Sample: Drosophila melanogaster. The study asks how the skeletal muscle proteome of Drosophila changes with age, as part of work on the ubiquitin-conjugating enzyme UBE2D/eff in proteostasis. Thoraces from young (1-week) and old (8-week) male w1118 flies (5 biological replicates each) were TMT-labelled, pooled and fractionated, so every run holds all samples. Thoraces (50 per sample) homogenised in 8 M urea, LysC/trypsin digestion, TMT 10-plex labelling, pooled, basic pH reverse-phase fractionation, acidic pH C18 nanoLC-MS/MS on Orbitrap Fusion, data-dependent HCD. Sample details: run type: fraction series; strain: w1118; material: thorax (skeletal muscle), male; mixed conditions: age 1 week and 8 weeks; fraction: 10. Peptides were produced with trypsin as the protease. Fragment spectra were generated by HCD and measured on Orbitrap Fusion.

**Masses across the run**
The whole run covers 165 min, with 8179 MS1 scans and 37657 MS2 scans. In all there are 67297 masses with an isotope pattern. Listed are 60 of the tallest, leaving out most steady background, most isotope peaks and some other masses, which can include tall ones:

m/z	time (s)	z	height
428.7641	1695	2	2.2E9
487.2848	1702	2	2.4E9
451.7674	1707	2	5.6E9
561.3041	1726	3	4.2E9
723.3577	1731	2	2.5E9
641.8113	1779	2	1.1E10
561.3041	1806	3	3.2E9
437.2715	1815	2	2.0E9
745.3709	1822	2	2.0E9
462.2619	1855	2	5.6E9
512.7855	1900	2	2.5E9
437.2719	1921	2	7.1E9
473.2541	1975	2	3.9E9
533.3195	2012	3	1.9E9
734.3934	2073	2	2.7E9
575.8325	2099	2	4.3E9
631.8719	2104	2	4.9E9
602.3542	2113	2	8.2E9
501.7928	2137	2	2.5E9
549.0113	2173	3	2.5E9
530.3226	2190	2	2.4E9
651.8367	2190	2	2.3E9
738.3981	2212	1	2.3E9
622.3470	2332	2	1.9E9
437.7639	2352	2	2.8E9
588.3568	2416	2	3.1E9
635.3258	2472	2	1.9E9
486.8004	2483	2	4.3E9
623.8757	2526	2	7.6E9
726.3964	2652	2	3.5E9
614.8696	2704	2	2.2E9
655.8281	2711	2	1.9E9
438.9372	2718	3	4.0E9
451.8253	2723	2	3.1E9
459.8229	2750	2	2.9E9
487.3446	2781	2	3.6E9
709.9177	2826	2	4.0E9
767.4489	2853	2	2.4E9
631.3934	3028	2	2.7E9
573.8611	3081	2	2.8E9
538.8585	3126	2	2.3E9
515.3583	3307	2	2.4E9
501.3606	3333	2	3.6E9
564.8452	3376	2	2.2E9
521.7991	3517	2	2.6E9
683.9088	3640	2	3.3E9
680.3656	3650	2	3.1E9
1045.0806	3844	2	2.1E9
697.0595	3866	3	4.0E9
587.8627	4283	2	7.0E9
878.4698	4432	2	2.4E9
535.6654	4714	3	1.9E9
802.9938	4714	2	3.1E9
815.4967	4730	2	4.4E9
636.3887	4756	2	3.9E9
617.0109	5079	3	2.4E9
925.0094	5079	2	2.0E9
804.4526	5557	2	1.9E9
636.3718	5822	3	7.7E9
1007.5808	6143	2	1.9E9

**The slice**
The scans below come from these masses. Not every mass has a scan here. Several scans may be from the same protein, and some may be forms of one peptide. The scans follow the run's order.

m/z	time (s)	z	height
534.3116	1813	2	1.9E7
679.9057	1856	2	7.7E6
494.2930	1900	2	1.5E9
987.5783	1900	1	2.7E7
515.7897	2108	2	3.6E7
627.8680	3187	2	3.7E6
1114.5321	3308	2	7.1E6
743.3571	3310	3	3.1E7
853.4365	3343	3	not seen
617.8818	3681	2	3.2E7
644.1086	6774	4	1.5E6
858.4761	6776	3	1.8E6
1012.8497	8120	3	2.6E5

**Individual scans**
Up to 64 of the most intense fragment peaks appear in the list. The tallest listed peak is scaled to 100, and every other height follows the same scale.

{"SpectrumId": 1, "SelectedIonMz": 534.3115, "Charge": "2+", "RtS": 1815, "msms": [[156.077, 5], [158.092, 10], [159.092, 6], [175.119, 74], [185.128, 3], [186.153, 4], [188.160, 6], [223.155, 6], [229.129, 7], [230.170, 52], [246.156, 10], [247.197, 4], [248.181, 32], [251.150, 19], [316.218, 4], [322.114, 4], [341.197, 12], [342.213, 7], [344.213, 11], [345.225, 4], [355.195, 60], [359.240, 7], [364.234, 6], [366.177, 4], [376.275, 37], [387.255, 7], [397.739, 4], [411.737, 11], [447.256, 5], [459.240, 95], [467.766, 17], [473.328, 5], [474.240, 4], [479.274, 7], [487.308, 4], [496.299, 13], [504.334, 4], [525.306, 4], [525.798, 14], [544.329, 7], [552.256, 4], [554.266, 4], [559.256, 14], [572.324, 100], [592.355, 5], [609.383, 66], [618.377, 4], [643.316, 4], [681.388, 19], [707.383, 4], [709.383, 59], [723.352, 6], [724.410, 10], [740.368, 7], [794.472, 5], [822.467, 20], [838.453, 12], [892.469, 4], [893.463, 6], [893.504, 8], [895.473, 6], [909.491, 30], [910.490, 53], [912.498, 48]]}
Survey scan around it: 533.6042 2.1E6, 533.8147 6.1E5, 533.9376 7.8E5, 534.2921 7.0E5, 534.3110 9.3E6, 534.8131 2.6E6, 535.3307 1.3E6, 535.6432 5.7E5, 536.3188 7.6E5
Identified fragments: 175.119 [y1], 246.156 [y2], 359.240 [y3], 496.299 [y4], 609.383 [y5], 724.410 [y6], 344.213 [b1], 459.240 [b2], 572.324 [b3], 709.383 [b4], 355.195 [b4(2+)], 822.467 [b5], 411.737 [b5(2+)], 893.504 [b6], 447.256 [b6(2+)], 158.092 [y1-NH3], 229.129 [y2-NH3], 342.213 [y3-NH3], 479.274 [y4-NH3], 592.355 [y5-NH3], 707.383 [y6-NH3], 316.218 [a1], 544.329 [a3], 681.388 [a4], 794.472 [a5], 525.306 [p-H2O(2+)], 525.798 [p-NH3(2+)], 185.128 [internal-LA], 223.155 [internal-LH-CO], 251.150 [internal-LH], 364.234 [internal-LHL], 366.177 [internal-DLH], 230.170 [tag ion]
Proposed peptide: [TMT6plex]-NDLHLAR (99%)

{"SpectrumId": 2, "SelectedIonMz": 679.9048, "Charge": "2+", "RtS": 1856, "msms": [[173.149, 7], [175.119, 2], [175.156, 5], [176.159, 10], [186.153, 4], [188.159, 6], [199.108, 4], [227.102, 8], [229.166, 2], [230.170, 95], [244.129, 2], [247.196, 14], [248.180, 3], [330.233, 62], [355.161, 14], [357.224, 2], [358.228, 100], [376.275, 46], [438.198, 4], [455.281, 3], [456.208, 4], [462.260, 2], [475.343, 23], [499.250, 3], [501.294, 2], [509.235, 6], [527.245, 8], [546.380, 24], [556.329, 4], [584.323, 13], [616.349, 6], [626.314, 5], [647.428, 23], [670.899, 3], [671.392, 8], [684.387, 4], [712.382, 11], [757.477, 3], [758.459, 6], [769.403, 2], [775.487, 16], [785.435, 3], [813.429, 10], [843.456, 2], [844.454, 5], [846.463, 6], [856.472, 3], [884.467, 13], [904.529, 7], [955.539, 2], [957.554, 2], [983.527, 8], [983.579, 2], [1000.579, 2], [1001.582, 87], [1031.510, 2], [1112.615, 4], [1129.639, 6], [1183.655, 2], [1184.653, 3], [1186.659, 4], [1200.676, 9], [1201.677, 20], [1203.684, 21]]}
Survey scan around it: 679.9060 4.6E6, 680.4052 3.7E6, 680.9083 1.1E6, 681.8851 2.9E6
Identified fragments: 376.275 [y1], 475.343 [y2], 546.380 [y3], 647.428 [y4], 775.487 [y5], 904.529 [y6], 1001.582 [y7], 501.294 [y7(2+)], 358.228 [b1], 455.281 [b2], 584.323 [b3], 712.382 [b4], 813.429 [b5], 884.467 [b6], 983.527 [b7], 757.477 [y5-H2O], 758.459 [y5-NH3], 983.579 [y7-H2O], 330.233 [a1], 556.329 [a3], 684.387 [a4], 785.435 [a5], 856.472 [a6], 955.539 [a7], 670.899 [p-H2O(2+)], 671.392 [p-NH3(2+)], 199.108 [internal-PE-CO], 227.102 [internal-PE], 355.161 [internal-PEQ], 456.208 [internal-PEQT], 527.245 [internal-PEQTA], 626.314 [internal-PEQTAV], 230.170 [tag ion]
Proposed peptide: [TMT6plex]-QPEQTAVK[TMT6plex] (99%)

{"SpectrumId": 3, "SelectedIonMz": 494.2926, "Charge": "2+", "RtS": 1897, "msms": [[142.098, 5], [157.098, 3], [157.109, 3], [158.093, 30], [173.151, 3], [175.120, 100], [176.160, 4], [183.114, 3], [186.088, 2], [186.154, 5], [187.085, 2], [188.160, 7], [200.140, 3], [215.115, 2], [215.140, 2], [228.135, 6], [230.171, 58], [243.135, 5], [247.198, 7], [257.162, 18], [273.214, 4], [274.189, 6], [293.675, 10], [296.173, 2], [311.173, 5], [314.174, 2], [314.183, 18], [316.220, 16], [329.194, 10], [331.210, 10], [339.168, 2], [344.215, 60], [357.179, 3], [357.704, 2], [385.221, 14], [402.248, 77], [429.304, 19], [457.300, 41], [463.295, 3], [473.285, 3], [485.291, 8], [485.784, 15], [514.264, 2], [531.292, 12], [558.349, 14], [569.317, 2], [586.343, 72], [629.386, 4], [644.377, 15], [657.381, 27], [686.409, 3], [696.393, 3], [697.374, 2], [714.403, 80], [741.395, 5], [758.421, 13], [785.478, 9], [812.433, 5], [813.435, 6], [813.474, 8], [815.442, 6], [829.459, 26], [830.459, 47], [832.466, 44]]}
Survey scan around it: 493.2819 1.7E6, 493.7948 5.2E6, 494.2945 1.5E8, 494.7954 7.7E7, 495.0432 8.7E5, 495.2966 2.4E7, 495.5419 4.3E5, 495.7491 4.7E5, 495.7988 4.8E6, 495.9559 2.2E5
Identified fragments: 175.120 [y1], 274.189 [y2], 331.210 [y3], 402.248 [y4], 531.292 [y5], 644.377 [y6], 344.215 [b1], 457.300 [b2], 586.343 [b3], 657.381 [b4], 714.403 [b5], 813.474 [b6], 157.109 [y1-H2O], 158.093 [y1-NH3], 257.162 [y2-NH3], 314.183 [y3-NH3], 385.221 [y4-NH3], 514.264 [y5-NH3], 569.317 [b3-NH3], 696.393 [b5-H2O], 697.374 [b5-NH3], 316.220 [a1], 429.304 [a2], 558.349 [a3], 629.386 [a4], 686.409 [a5], 785.478 [a6], 485.291 [p-H2O(2+)], 485.784 [p-NH3(2+)], 157.098 [internal-GV], 215.140 [internal-LE-CO], 228.135 [internal-AGV], 243.135 [internal-LE], 314.174 [internal-LEA], 357.179 [internal-EAGV], 230.171 [tag ion]
Proposed peptide: [TMT6plex]-NLEAGVR (99%)

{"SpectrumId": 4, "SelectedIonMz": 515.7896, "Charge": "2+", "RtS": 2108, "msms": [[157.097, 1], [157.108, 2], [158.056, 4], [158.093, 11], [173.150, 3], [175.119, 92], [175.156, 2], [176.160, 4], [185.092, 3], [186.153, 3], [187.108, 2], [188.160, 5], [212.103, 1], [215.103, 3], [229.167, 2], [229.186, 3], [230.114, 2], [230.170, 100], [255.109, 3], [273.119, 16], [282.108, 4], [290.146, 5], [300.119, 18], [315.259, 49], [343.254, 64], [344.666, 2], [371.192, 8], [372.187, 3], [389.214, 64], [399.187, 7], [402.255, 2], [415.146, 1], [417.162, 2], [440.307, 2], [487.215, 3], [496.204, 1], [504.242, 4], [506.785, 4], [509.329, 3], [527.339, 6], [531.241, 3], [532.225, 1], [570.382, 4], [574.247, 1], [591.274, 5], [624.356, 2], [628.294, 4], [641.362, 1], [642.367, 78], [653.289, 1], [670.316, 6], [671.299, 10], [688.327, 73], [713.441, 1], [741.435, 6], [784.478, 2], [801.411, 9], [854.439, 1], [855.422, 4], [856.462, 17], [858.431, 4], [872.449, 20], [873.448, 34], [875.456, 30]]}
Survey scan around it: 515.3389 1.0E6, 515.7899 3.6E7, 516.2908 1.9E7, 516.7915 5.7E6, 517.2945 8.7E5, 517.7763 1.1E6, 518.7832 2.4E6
Identified fragments: 175.119 [y1], 290.146 [y2], 389.214 [y3], 504.242 [y4], 591.274 [y5], 688.327 [y6], 344.666 [y6(2+)], 343.254 [b1], 440.307 [b2], 527.339 [b3], 642.367 [b4], 741.435 [b5], 856.462 [b6], 157.108 [y1-H2O], 158.093 [y1-NH3], 273.119 [y2-NH3], 372.187 [y3-NH3], 487.215 [y4-NH3], 574.247 [y5-NH3], 670.316 [y6-H2O], 671.299 [y6-NH3], 509.329 [b3-H2O], 624.356 [b4-H2O], 315.259 [a1], 713.441 [a5], 506.785 [p-H2O(2+)], 157.097 [internal-PS-CO], 185.092 [internal-PS], 187.108 [internal-DV-CO], 215.103 [internal-DV], 282.108 [internal-PSD-H2O], 300.119 [internal-PSD], 399.187 [internal-PSDV], 417.162 [internal-SDVD], 230.170 [tag ion]
Proposed peptide: [TMT6plex]-LPSDVDR (99%)

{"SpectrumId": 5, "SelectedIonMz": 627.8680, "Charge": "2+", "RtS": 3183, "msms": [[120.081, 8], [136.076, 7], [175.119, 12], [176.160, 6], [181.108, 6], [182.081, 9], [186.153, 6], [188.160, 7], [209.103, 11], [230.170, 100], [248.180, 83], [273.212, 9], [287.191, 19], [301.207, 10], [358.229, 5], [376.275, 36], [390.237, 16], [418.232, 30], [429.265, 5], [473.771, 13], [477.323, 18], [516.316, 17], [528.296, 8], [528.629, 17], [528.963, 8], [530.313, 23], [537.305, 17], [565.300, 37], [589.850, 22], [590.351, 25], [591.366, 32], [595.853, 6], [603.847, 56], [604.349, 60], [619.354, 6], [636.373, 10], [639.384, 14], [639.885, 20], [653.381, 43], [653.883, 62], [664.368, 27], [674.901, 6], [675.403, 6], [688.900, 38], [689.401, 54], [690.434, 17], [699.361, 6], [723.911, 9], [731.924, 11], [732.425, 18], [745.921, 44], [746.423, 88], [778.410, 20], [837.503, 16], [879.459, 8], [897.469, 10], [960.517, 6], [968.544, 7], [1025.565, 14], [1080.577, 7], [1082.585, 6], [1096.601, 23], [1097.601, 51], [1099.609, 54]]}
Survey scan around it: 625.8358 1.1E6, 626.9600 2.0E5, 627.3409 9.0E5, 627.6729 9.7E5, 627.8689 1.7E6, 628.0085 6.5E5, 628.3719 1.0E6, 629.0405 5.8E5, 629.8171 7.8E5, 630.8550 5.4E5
Identified fragments: 376.275 [y1], 477.323 [y2], 591.366 [y3], 690.434 [y4], 837.503 [y5], 968.544 [y6], 287.191 [b1], 418.232 [b2], 565.300 [b3], 664.368 [b4], 778.410 [b5], 879.459 [b6], 390.237 [a2], 537.305 [a3], 636.373 [a4], 619.354 [p-NH3(2+)], 120.081 [imm F], 230.170 [tag ion]
Proposed peptide: [TMT6plex]-GMFVNTK[TMT6plex] (99%)

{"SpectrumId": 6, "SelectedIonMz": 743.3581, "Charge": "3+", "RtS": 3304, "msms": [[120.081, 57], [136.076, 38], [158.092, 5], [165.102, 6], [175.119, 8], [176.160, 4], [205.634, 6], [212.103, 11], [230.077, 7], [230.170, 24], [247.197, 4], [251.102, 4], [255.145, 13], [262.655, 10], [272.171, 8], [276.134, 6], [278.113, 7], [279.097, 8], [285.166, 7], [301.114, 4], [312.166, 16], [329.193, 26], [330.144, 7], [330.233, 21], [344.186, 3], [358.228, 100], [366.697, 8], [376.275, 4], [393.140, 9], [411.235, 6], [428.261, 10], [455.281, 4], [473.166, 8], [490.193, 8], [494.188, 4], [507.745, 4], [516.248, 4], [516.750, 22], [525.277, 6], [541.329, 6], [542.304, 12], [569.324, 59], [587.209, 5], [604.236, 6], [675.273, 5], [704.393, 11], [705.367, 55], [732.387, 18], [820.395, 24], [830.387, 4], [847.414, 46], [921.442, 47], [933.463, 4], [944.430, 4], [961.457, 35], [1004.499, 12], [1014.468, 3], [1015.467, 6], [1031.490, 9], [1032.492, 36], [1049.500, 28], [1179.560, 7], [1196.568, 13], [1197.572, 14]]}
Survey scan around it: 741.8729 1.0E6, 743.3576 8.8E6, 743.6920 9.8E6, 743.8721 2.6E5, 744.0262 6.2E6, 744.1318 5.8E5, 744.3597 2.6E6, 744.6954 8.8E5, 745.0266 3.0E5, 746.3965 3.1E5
Identified fragments: 175.119 [y1], 272.171 [y2], 329.193 [y3], 165.102 [y3(2+)], 428.261 [y4], 542.304 [y5], 705.367 [y6], 820.395 [y7], 921.442 [y8], 1049.500 [y9], 1196.568 [y10], 358.228 [b1], 455.281 [b2], 569.324 [b3], 732.387 [b4], 847.414 [b5], 961.457 [b6], 1032.492 [b7], 1179.560 [b8], 158.092 [y1-NH3], 255.145 [y2-NH3], 312.166 [y3-NH3], 411.235 [y4-NH3], 525.277 [y5-NH3], 1031.490 [y9-H2O], 516.248 [y9-H2O(2+)], 944.430 [b6-NH3], 1015.467 [b7-NH3], 330.233 [a1], 541.329 [a3], 704.393 [a4], 933.463 [a6], 1004.499 [a7], 212.103 [internal-PN], 230.077 [internal-DN], 251.102 [internal-YD-CO], 276.134 [internal-FQ], 278.113 [internal-NY], 279.097 [internal-YD], 301.114 [internal-DNA], 393.140 [internal-NYD], 490.193 [internal-PNYD], 494.188 [internal-TDYN], 604.236 [internal-PNYDN], 675.273 [internal-PNYDNA], 120.081 [imm F], 136.076 [imm Y], 230.170 [tag ion], 1197.572 [y10 isotope]
Proposed peptide: [TMT6plex]-QPNYDNAFQTDYNVGPR (99%)

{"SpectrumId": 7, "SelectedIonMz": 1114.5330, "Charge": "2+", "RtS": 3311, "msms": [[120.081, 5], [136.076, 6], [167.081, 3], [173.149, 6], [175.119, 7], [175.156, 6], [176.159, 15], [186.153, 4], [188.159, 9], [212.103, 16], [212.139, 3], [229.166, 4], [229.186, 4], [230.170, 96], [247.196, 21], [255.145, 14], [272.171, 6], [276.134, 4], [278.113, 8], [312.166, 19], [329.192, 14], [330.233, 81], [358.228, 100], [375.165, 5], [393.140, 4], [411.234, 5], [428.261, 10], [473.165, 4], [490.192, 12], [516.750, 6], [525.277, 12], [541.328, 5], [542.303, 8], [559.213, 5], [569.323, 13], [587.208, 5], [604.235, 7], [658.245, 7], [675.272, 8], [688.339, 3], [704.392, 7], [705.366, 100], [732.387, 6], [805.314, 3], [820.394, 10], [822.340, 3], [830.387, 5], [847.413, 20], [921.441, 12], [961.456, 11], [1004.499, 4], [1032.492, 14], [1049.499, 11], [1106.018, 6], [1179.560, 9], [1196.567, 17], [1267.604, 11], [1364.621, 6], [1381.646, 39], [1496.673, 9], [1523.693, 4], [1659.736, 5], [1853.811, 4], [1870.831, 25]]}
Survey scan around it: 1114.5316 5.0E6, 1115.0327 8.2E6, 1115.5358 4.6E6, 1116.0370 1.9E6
Same neutral mass as scan 6, at another charge and at about the same time. The peaks in common include scan 6's y3, y4, y5, y6, y7, y8, y9 and y10.
Identified fragments: 175.119 [y1], 272.171 [y2], 329.192 [y3], 428.261 [y4], 542.303 [y5], 705.366 [y6], 820.394 [y7], 921.441 [y8], 1049.499 [y9], 1196.567 [y10], 1267.604 [y11], 1381.646 [y12], 1496.673 [y13], 1659.736 [y14], 1870.831 [y16], 358.228 [b1], 569.323 [b3], 732.387 [b4], 847.413 [b5], 961.456 [b6], 1032.492 [b7], 1179.560 [b8], 1523.693 [b11], 255.145 [y2-NH3], 312.166 [y3-NH3], 411.234 [y4-NH3], 525.277 [y5-NH3], 688.339 [y6-NH3], 1364.621 [y12-NH3], 1853.811 [y16-NH3], 330.233 [a1], 541.328 [a3], 704.392 [a4], 1004.499 [a7], 1106.018 [p-NH3(2+)], 212.103 [internal-PN], 276.134 [internal-FQ], 278.113 [internal-NY], 375.165 [internal-PNY], 393.140 [internal-NYD], 490.192 [internal-PNYD], 604.235 [internal-PNYDN], 675.272 [internal-PNYDNA], 120.081 [imm F], 136.076 [imm Y], 230.170 [tag ion]
Proposed peptide: [TMT6plex]-QPNYDNAFQTDYNVGPR (99%)

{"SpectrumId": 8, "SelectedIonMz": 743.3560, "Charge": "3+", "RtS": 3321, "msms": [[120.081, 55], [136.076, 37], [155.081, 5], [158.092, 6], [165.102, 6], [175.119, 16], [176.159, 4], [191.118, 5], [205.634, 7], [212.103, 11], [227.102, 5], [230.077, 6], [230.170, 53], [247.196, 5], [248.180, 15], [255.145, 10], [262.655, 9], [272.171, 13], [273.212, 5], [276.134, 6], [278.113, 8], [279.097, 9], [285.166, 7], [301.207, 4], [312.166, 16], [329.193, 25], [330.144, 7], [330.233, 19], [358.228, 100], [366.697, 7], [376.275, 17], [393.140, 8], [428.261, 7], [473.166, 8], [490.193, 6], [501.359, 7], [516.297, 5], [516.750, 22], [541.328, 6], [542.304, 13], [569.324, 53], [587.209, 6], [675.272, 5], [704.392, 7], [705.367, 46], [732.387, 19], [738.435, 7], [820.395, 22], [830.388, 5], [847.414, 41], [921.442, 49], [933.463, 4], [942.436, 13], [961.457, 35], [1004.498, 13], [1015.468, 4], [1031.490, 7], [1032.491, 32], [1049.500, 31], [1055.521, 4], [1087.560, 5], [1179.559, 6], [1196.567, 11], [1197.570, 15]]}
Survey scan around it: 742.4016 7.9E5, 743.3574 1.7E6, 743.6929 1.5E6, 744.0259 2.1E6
Same neutral mass as scan 7, in a different charge state and at about the same time. The peaks in common include scan 7's y3, y4, y5, y6, y7, y8, y9 and y10.
Identified fragments: 175.119 [y1], 272.171 [y2], 329.193 [y3], 165.102 [y3(2+)], 428.261 [y4], 542.304 [y5], 705.367 [y6], 820.395 [y7], 921.442 [y8], 1049.500 [y9], 1196.567 [y10], 358.228 [b1], 569.324 [b3], 732.387 [b4], 847.414 [b5], 961.457 [b6], 1032.491 [b7], 1179.559 [b8], 158.092 [y1-NH3], 255.145 [y2-NH3], 312.166 [y3-NH3], 1031.490 [y9-H2O], 1015.468 [b7-NH3], 330.233 [a1], 541.328 [a3], 704.392 [a4], 933.463 [a6], 1004.498 [a7], 155.081 [internal-GP], 212.103 [internal-PN], 230.077 [internal-DN], 276.134 [internal-FQ], 278.113 [internal-NY], 279.097 [internal-YD], 393.140 [internal-NYD], 490.193 [internal-PNYD], 675.272 [internal-PNYDNA], 120.081 [imm F], 136.076 [imm Y], 230.170 [tag ion], 1197.570 [y10 isotope]
Proposed peptide: [TMT6plex]-QPNYDNAFQTDYNVGPR (99%)

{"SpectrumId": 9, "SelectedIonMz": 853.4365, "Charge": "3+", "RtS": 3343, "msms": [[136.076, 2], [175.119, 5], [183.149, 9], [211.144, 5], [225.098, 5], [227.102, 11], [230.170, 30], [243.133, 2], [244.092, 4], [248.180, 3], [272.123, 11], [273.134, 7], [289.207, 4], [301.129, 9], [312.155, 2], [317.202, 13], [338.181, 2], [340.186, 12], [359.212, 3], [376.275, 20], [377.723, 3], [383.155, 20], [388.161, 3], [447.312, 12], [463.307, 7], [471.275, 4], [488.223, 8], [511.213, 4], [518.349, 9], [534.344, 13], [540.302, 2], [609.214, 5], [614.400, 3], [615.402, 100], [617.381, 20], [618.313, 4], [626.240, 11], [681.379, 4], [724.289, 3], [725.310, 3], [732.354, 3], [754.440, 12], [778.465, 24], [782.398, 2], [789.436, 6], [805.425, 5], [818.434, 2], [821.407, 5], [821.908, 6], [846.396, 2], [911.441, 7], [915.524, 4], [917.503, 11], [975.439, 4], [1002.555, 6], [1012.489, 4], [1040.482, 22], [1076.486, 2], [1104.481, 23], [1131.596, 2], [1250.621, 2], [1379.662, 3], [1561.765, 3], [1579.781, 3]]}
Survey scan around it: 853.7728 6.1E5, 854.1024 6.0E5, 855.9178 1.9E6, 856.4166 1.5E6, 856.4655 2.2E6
Identified fragments: 376.275 [y1], 447.312 [y2], 518.349 [y3], 615.402 [y4], 778.465 [y5], 915.524 [y6], 1002.555 [y7], 317.202 [b1], 471.275 [b3], 618.313 [b4], 732.354 [b5], 846.396 [b6], 975.439 [b7], 1104.481 [b8], 782.398 [b6-CH4SO], 911.441 [b7-CH4SO], 1040.482 [b8-CH4SO], 1250.621 [b10-CH4SO], 1379.662 [b11-CH4SO], 1579.781 [b13-CH4SO], 289.207 [a1], 1076.486 [a8], 183.149 [internal-PI-CO], 211.144 [internal-PI], 225.098 [internal-SH], 227.102 [internal-EP], 243.133 [internal-IE], 244.092 [internal-NE], 273.134 [internal-HY-CO], 301.129 [internal-HY], 338.181 [internal-LSH], 340.186 [internal-EPI], 388.161 [internal-SHY], 540.302 [internal-PIELS], 136.076 [imm Y], 230.170 [tag ion]
Proposed peptide: [TMT6plex]-SPGM[Oxidation]NNEEPIELSHYPAAK[TMT6plex] (99%)

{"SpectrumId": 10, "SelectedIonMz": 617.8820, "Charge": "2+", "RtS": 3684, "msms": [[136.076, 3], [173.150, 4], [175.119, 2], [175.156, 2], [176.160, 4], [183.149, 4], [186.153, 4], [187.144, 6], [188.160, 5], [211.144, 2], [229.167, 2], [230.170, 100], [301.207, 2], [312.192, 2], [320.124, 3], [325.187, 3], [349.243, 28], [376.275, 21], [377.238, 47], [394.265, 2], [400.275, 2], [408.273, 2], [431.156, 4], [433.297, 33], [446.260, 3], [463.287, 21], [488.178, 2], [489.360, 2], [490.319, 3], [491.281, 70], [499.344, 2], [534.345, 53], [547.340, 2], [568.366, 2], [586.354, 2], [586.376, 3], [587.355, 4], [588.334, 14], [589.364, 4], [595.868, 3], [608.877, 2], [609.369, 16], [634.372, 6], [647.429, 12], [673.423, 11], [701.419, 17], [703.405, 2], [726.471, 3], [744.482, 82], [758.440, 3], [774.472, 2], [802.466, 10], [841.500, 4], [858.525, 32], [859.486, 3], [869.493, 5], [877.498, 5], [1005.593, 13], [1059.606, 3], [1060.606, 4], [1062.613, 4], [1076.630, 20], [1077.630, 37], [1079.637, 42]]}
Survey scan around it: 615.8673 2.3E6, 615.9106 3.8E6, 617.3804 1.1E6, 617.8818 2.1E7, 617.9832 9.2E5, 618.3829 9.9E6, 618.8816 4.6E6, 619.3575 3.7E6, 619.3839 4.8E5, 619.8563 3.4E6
Identified fragments: 376.275 [y1], 433.297 [y2], 534.345 [y3], 647.429 [y4], 744.482 [y5], 858.525 [y6], 377.238 [b1], 491.281 [b2], 588.334 [b3], 701.419 [b4], 802.466 [b5], 859.486 [b6], 726.471 [y5-H2O], 841.500 [y6-NH3], 349.243 [a1], 463.287 [a2], 673.423 [a4], 774.472 [a5], 608.877 [p-H2O(2+)], 609.369 [p-NH3(2+)], 183.149 [internal-PI-CO], 211.144 [internal-PI], 312.192 [internal-PIT], 325.187 [internal-NPI], 230.170 [tag ion]
Proposed peptide: [TMT6plex]-FNPITGK[TMT6plex] (99%)

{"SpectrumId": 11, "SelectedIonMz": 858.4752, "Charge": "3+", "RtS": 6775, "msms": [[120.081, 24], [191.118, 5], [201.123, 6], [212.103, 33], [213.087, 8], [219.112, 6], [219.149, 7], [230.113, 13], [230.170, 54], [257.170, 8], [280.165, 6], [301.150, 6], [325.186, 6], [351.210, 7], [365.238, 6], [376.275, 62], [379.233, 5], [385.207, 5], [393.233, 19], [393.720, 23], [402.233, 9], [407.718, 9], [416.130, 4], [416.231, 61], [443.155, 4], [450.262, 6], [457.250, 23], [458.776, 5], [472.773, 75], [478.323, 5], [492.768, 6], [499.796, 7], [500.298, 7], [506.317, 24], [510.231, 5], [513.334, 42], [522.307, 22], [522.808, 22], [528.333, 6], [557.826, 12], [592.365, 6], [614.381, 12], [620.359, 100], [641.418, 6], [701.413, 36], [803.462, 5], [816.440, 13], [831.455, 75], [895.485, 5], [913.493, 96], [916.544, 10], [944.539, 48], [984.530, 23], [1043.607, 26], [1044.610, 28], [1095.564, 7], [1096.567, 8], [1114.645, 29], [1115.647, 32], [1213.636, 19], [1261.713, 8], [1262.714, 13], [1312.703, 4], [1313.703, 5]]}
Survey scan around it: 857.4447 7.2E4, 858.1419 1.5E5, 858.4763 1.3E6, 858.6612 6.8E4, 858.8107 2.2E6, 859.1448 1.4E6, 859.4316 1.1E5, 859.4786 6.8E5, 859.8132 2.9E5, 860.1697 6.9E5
Identified fragments: 376.275 [y1], 513.334 [y2], 257.170 [y2(2+)], 614.381 [y3], 701.413 [y4], 351.210 [y4(2+)], 816.440 [y5], 913.493 [y6], 457.250 [y6(2+)], 984.530 [y7], 492.768 [y7(2+)], 1213.636 [y9], 1312.703 [y10], 393.233 [b1], 506.317 [b2], 620.359 [b3], 831.455 [b5], 944.539 [b6], 1043.607 [b7], 1114.645 [b8], 1261.713 [b9], 895.485 [y6-H2O], 1095.564 [y8-NH3], 365.238 [a1], 478.323 [a2], 592.365 [a3], 803.462 [a5], 916.544 [a6], 191.118 [internal-AF-CO], 201.123 [internal-VT], 212.103 [internal-NP], 213.087 [internal-PD], 219.112 [internal-AF], 230.113 [internal-TQ], 301.150 [internal-TQA], 325.186 [internal-INP], 120.081 [imm F], 230.170 [tag ion], 1044.610 [b7 isotope], 1096.567 [y8-NH3 isotope], 1115.647 [b8 isotope], 1262.714 [b9 isotope], 1313.703 [y10 isotope]
Proposed peptide: [TMT6plex]-YINPNLVAFVTQAPDSTHK[TMT6plex] (99%)

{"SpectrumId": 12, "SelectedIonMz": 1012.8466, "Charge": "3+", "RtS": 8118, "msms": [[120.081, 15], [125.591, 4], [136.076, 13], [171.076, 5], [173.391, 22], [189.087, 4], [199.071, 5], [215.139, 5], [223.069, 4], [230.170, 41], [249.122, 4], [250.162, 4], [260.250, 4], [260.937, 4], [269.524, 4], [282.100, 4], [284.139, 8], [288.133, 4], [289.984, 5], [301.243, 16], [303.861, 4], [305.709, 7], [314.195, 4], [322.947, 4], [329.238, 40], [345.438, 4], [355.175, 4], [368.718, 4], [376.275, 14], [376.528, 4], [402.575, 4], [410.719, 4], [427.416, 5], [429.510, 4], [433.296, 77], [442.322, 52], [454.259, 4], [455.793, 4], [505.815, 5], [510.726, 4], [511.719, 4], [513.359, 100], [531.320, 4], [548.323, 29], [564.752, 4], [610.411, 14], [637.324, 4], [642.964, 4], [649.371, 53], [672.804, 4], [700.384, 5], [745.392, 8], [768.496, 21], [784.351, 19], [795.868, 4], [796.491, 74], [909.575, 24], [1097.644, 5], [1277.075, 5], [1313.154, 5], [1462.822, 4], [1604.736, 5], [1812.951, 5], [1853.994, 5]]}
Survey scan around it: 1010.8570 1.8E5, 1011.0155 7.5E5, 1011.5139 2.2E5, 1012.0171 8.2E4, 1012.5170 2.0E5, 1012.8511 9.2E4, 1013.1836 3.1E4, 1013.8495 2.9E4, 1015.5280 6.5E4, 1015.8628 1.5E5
Identified fragments: 376.275 [y1], 433.296 [y2], 548.323 [y3], 649.371 [y4], 329.238 [b1], 442.322 [b2], 513.359 [b3], 610.411 [b4], 796.491 [b5], 909.575 [b6], 1097.644 [b8], 301.243 [a1], 768.496 [a5], 171.076 [internal-TS-H2O], 189.087 [internal-TS], 215.139 [internal-IT], 249.122 [internal-TF], 284.139 [internal-PW], 355.175 [internal-APW], 120.081 [imm F], 136.076 [imm Y], 230.170 [tag ion]
Proposed peptide: [+229.1629]-VIAPWITSESCTLSGTFYVCTDGK[+229.1629] (90%)

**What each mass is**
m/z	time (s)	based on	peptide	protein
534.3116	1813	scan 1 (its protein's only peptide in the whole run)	[TMT6plex]-NDLHLAR	MESK2 (rests on one peptide)
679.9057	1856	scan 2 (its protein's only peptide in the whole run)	[TMT6plex]-QPEQTAVK[TMT6plex]	rb-RA (rests on one peptide)
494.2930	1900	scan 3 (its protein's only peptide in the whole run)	[TMT6plex]-NLEAGVR	Mic26-27 (rests on one peptide)
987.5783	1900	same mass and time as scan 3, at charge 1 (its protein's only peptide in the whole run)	[TMT6plex]-NLEAGVR	Mic26-27 (rests on one peptide)
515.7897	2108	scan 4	[TMT6plex]-LPSDVDR	Unc-115a
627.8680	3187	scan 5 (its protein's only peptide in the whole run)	[TMT6plex]-GMFVNTK[TMT6plex]	RE03989p (Q9VGJ8) (rests on one peptide)
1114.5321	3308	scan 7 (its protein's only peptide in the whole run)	[TMT6plex]-QPNYDNAFQTDYNVGPR	RH02620p (Q9VIQ5) (rests on one peptide)
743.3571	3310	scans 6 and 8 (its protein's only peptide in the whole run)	[TMT6plex]-QPNYDNAFQTDYNVGPR	RH02620p (Q9VIQ5) (rests on one peptide)
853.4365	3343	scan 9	[TMT6plex]-SPGM[Oxidation]NNEEPIELSHYPAAK[TMT6plex]	Unc-115a
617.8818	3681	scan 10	[TMT6plex]-FNPITGK[TMT6plex]	EMC1
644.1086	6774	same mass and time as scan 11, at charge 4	[TMT6plex]-YINPNLVAFVTQAPDSTHK[TMT6plex]	EMC1
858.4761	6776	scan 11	[TMT6plex]-YINPNLVAFVTQAPDSTHK[TMT6plex]	EMC1
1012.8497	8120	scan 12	[+229.1629]-VIAPWITSESCTLSGTFYVCTDGK[+229.1629]	EMC1

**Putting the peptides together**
- Scans 4 and 9: 2 peptides of Uncoordinated 115a, isoform B (Unc-115a, E1JIH3). These scans cover residues 489-507 and 797-803 of its 844 residues.
- Scans 10, 11 and 12: 3 peptides of ER membrane protein complex subunit 1 (EMC1, Q9VHY6). These scans cover residues 192-215, 528-534 and 658-676 of its 915 residues.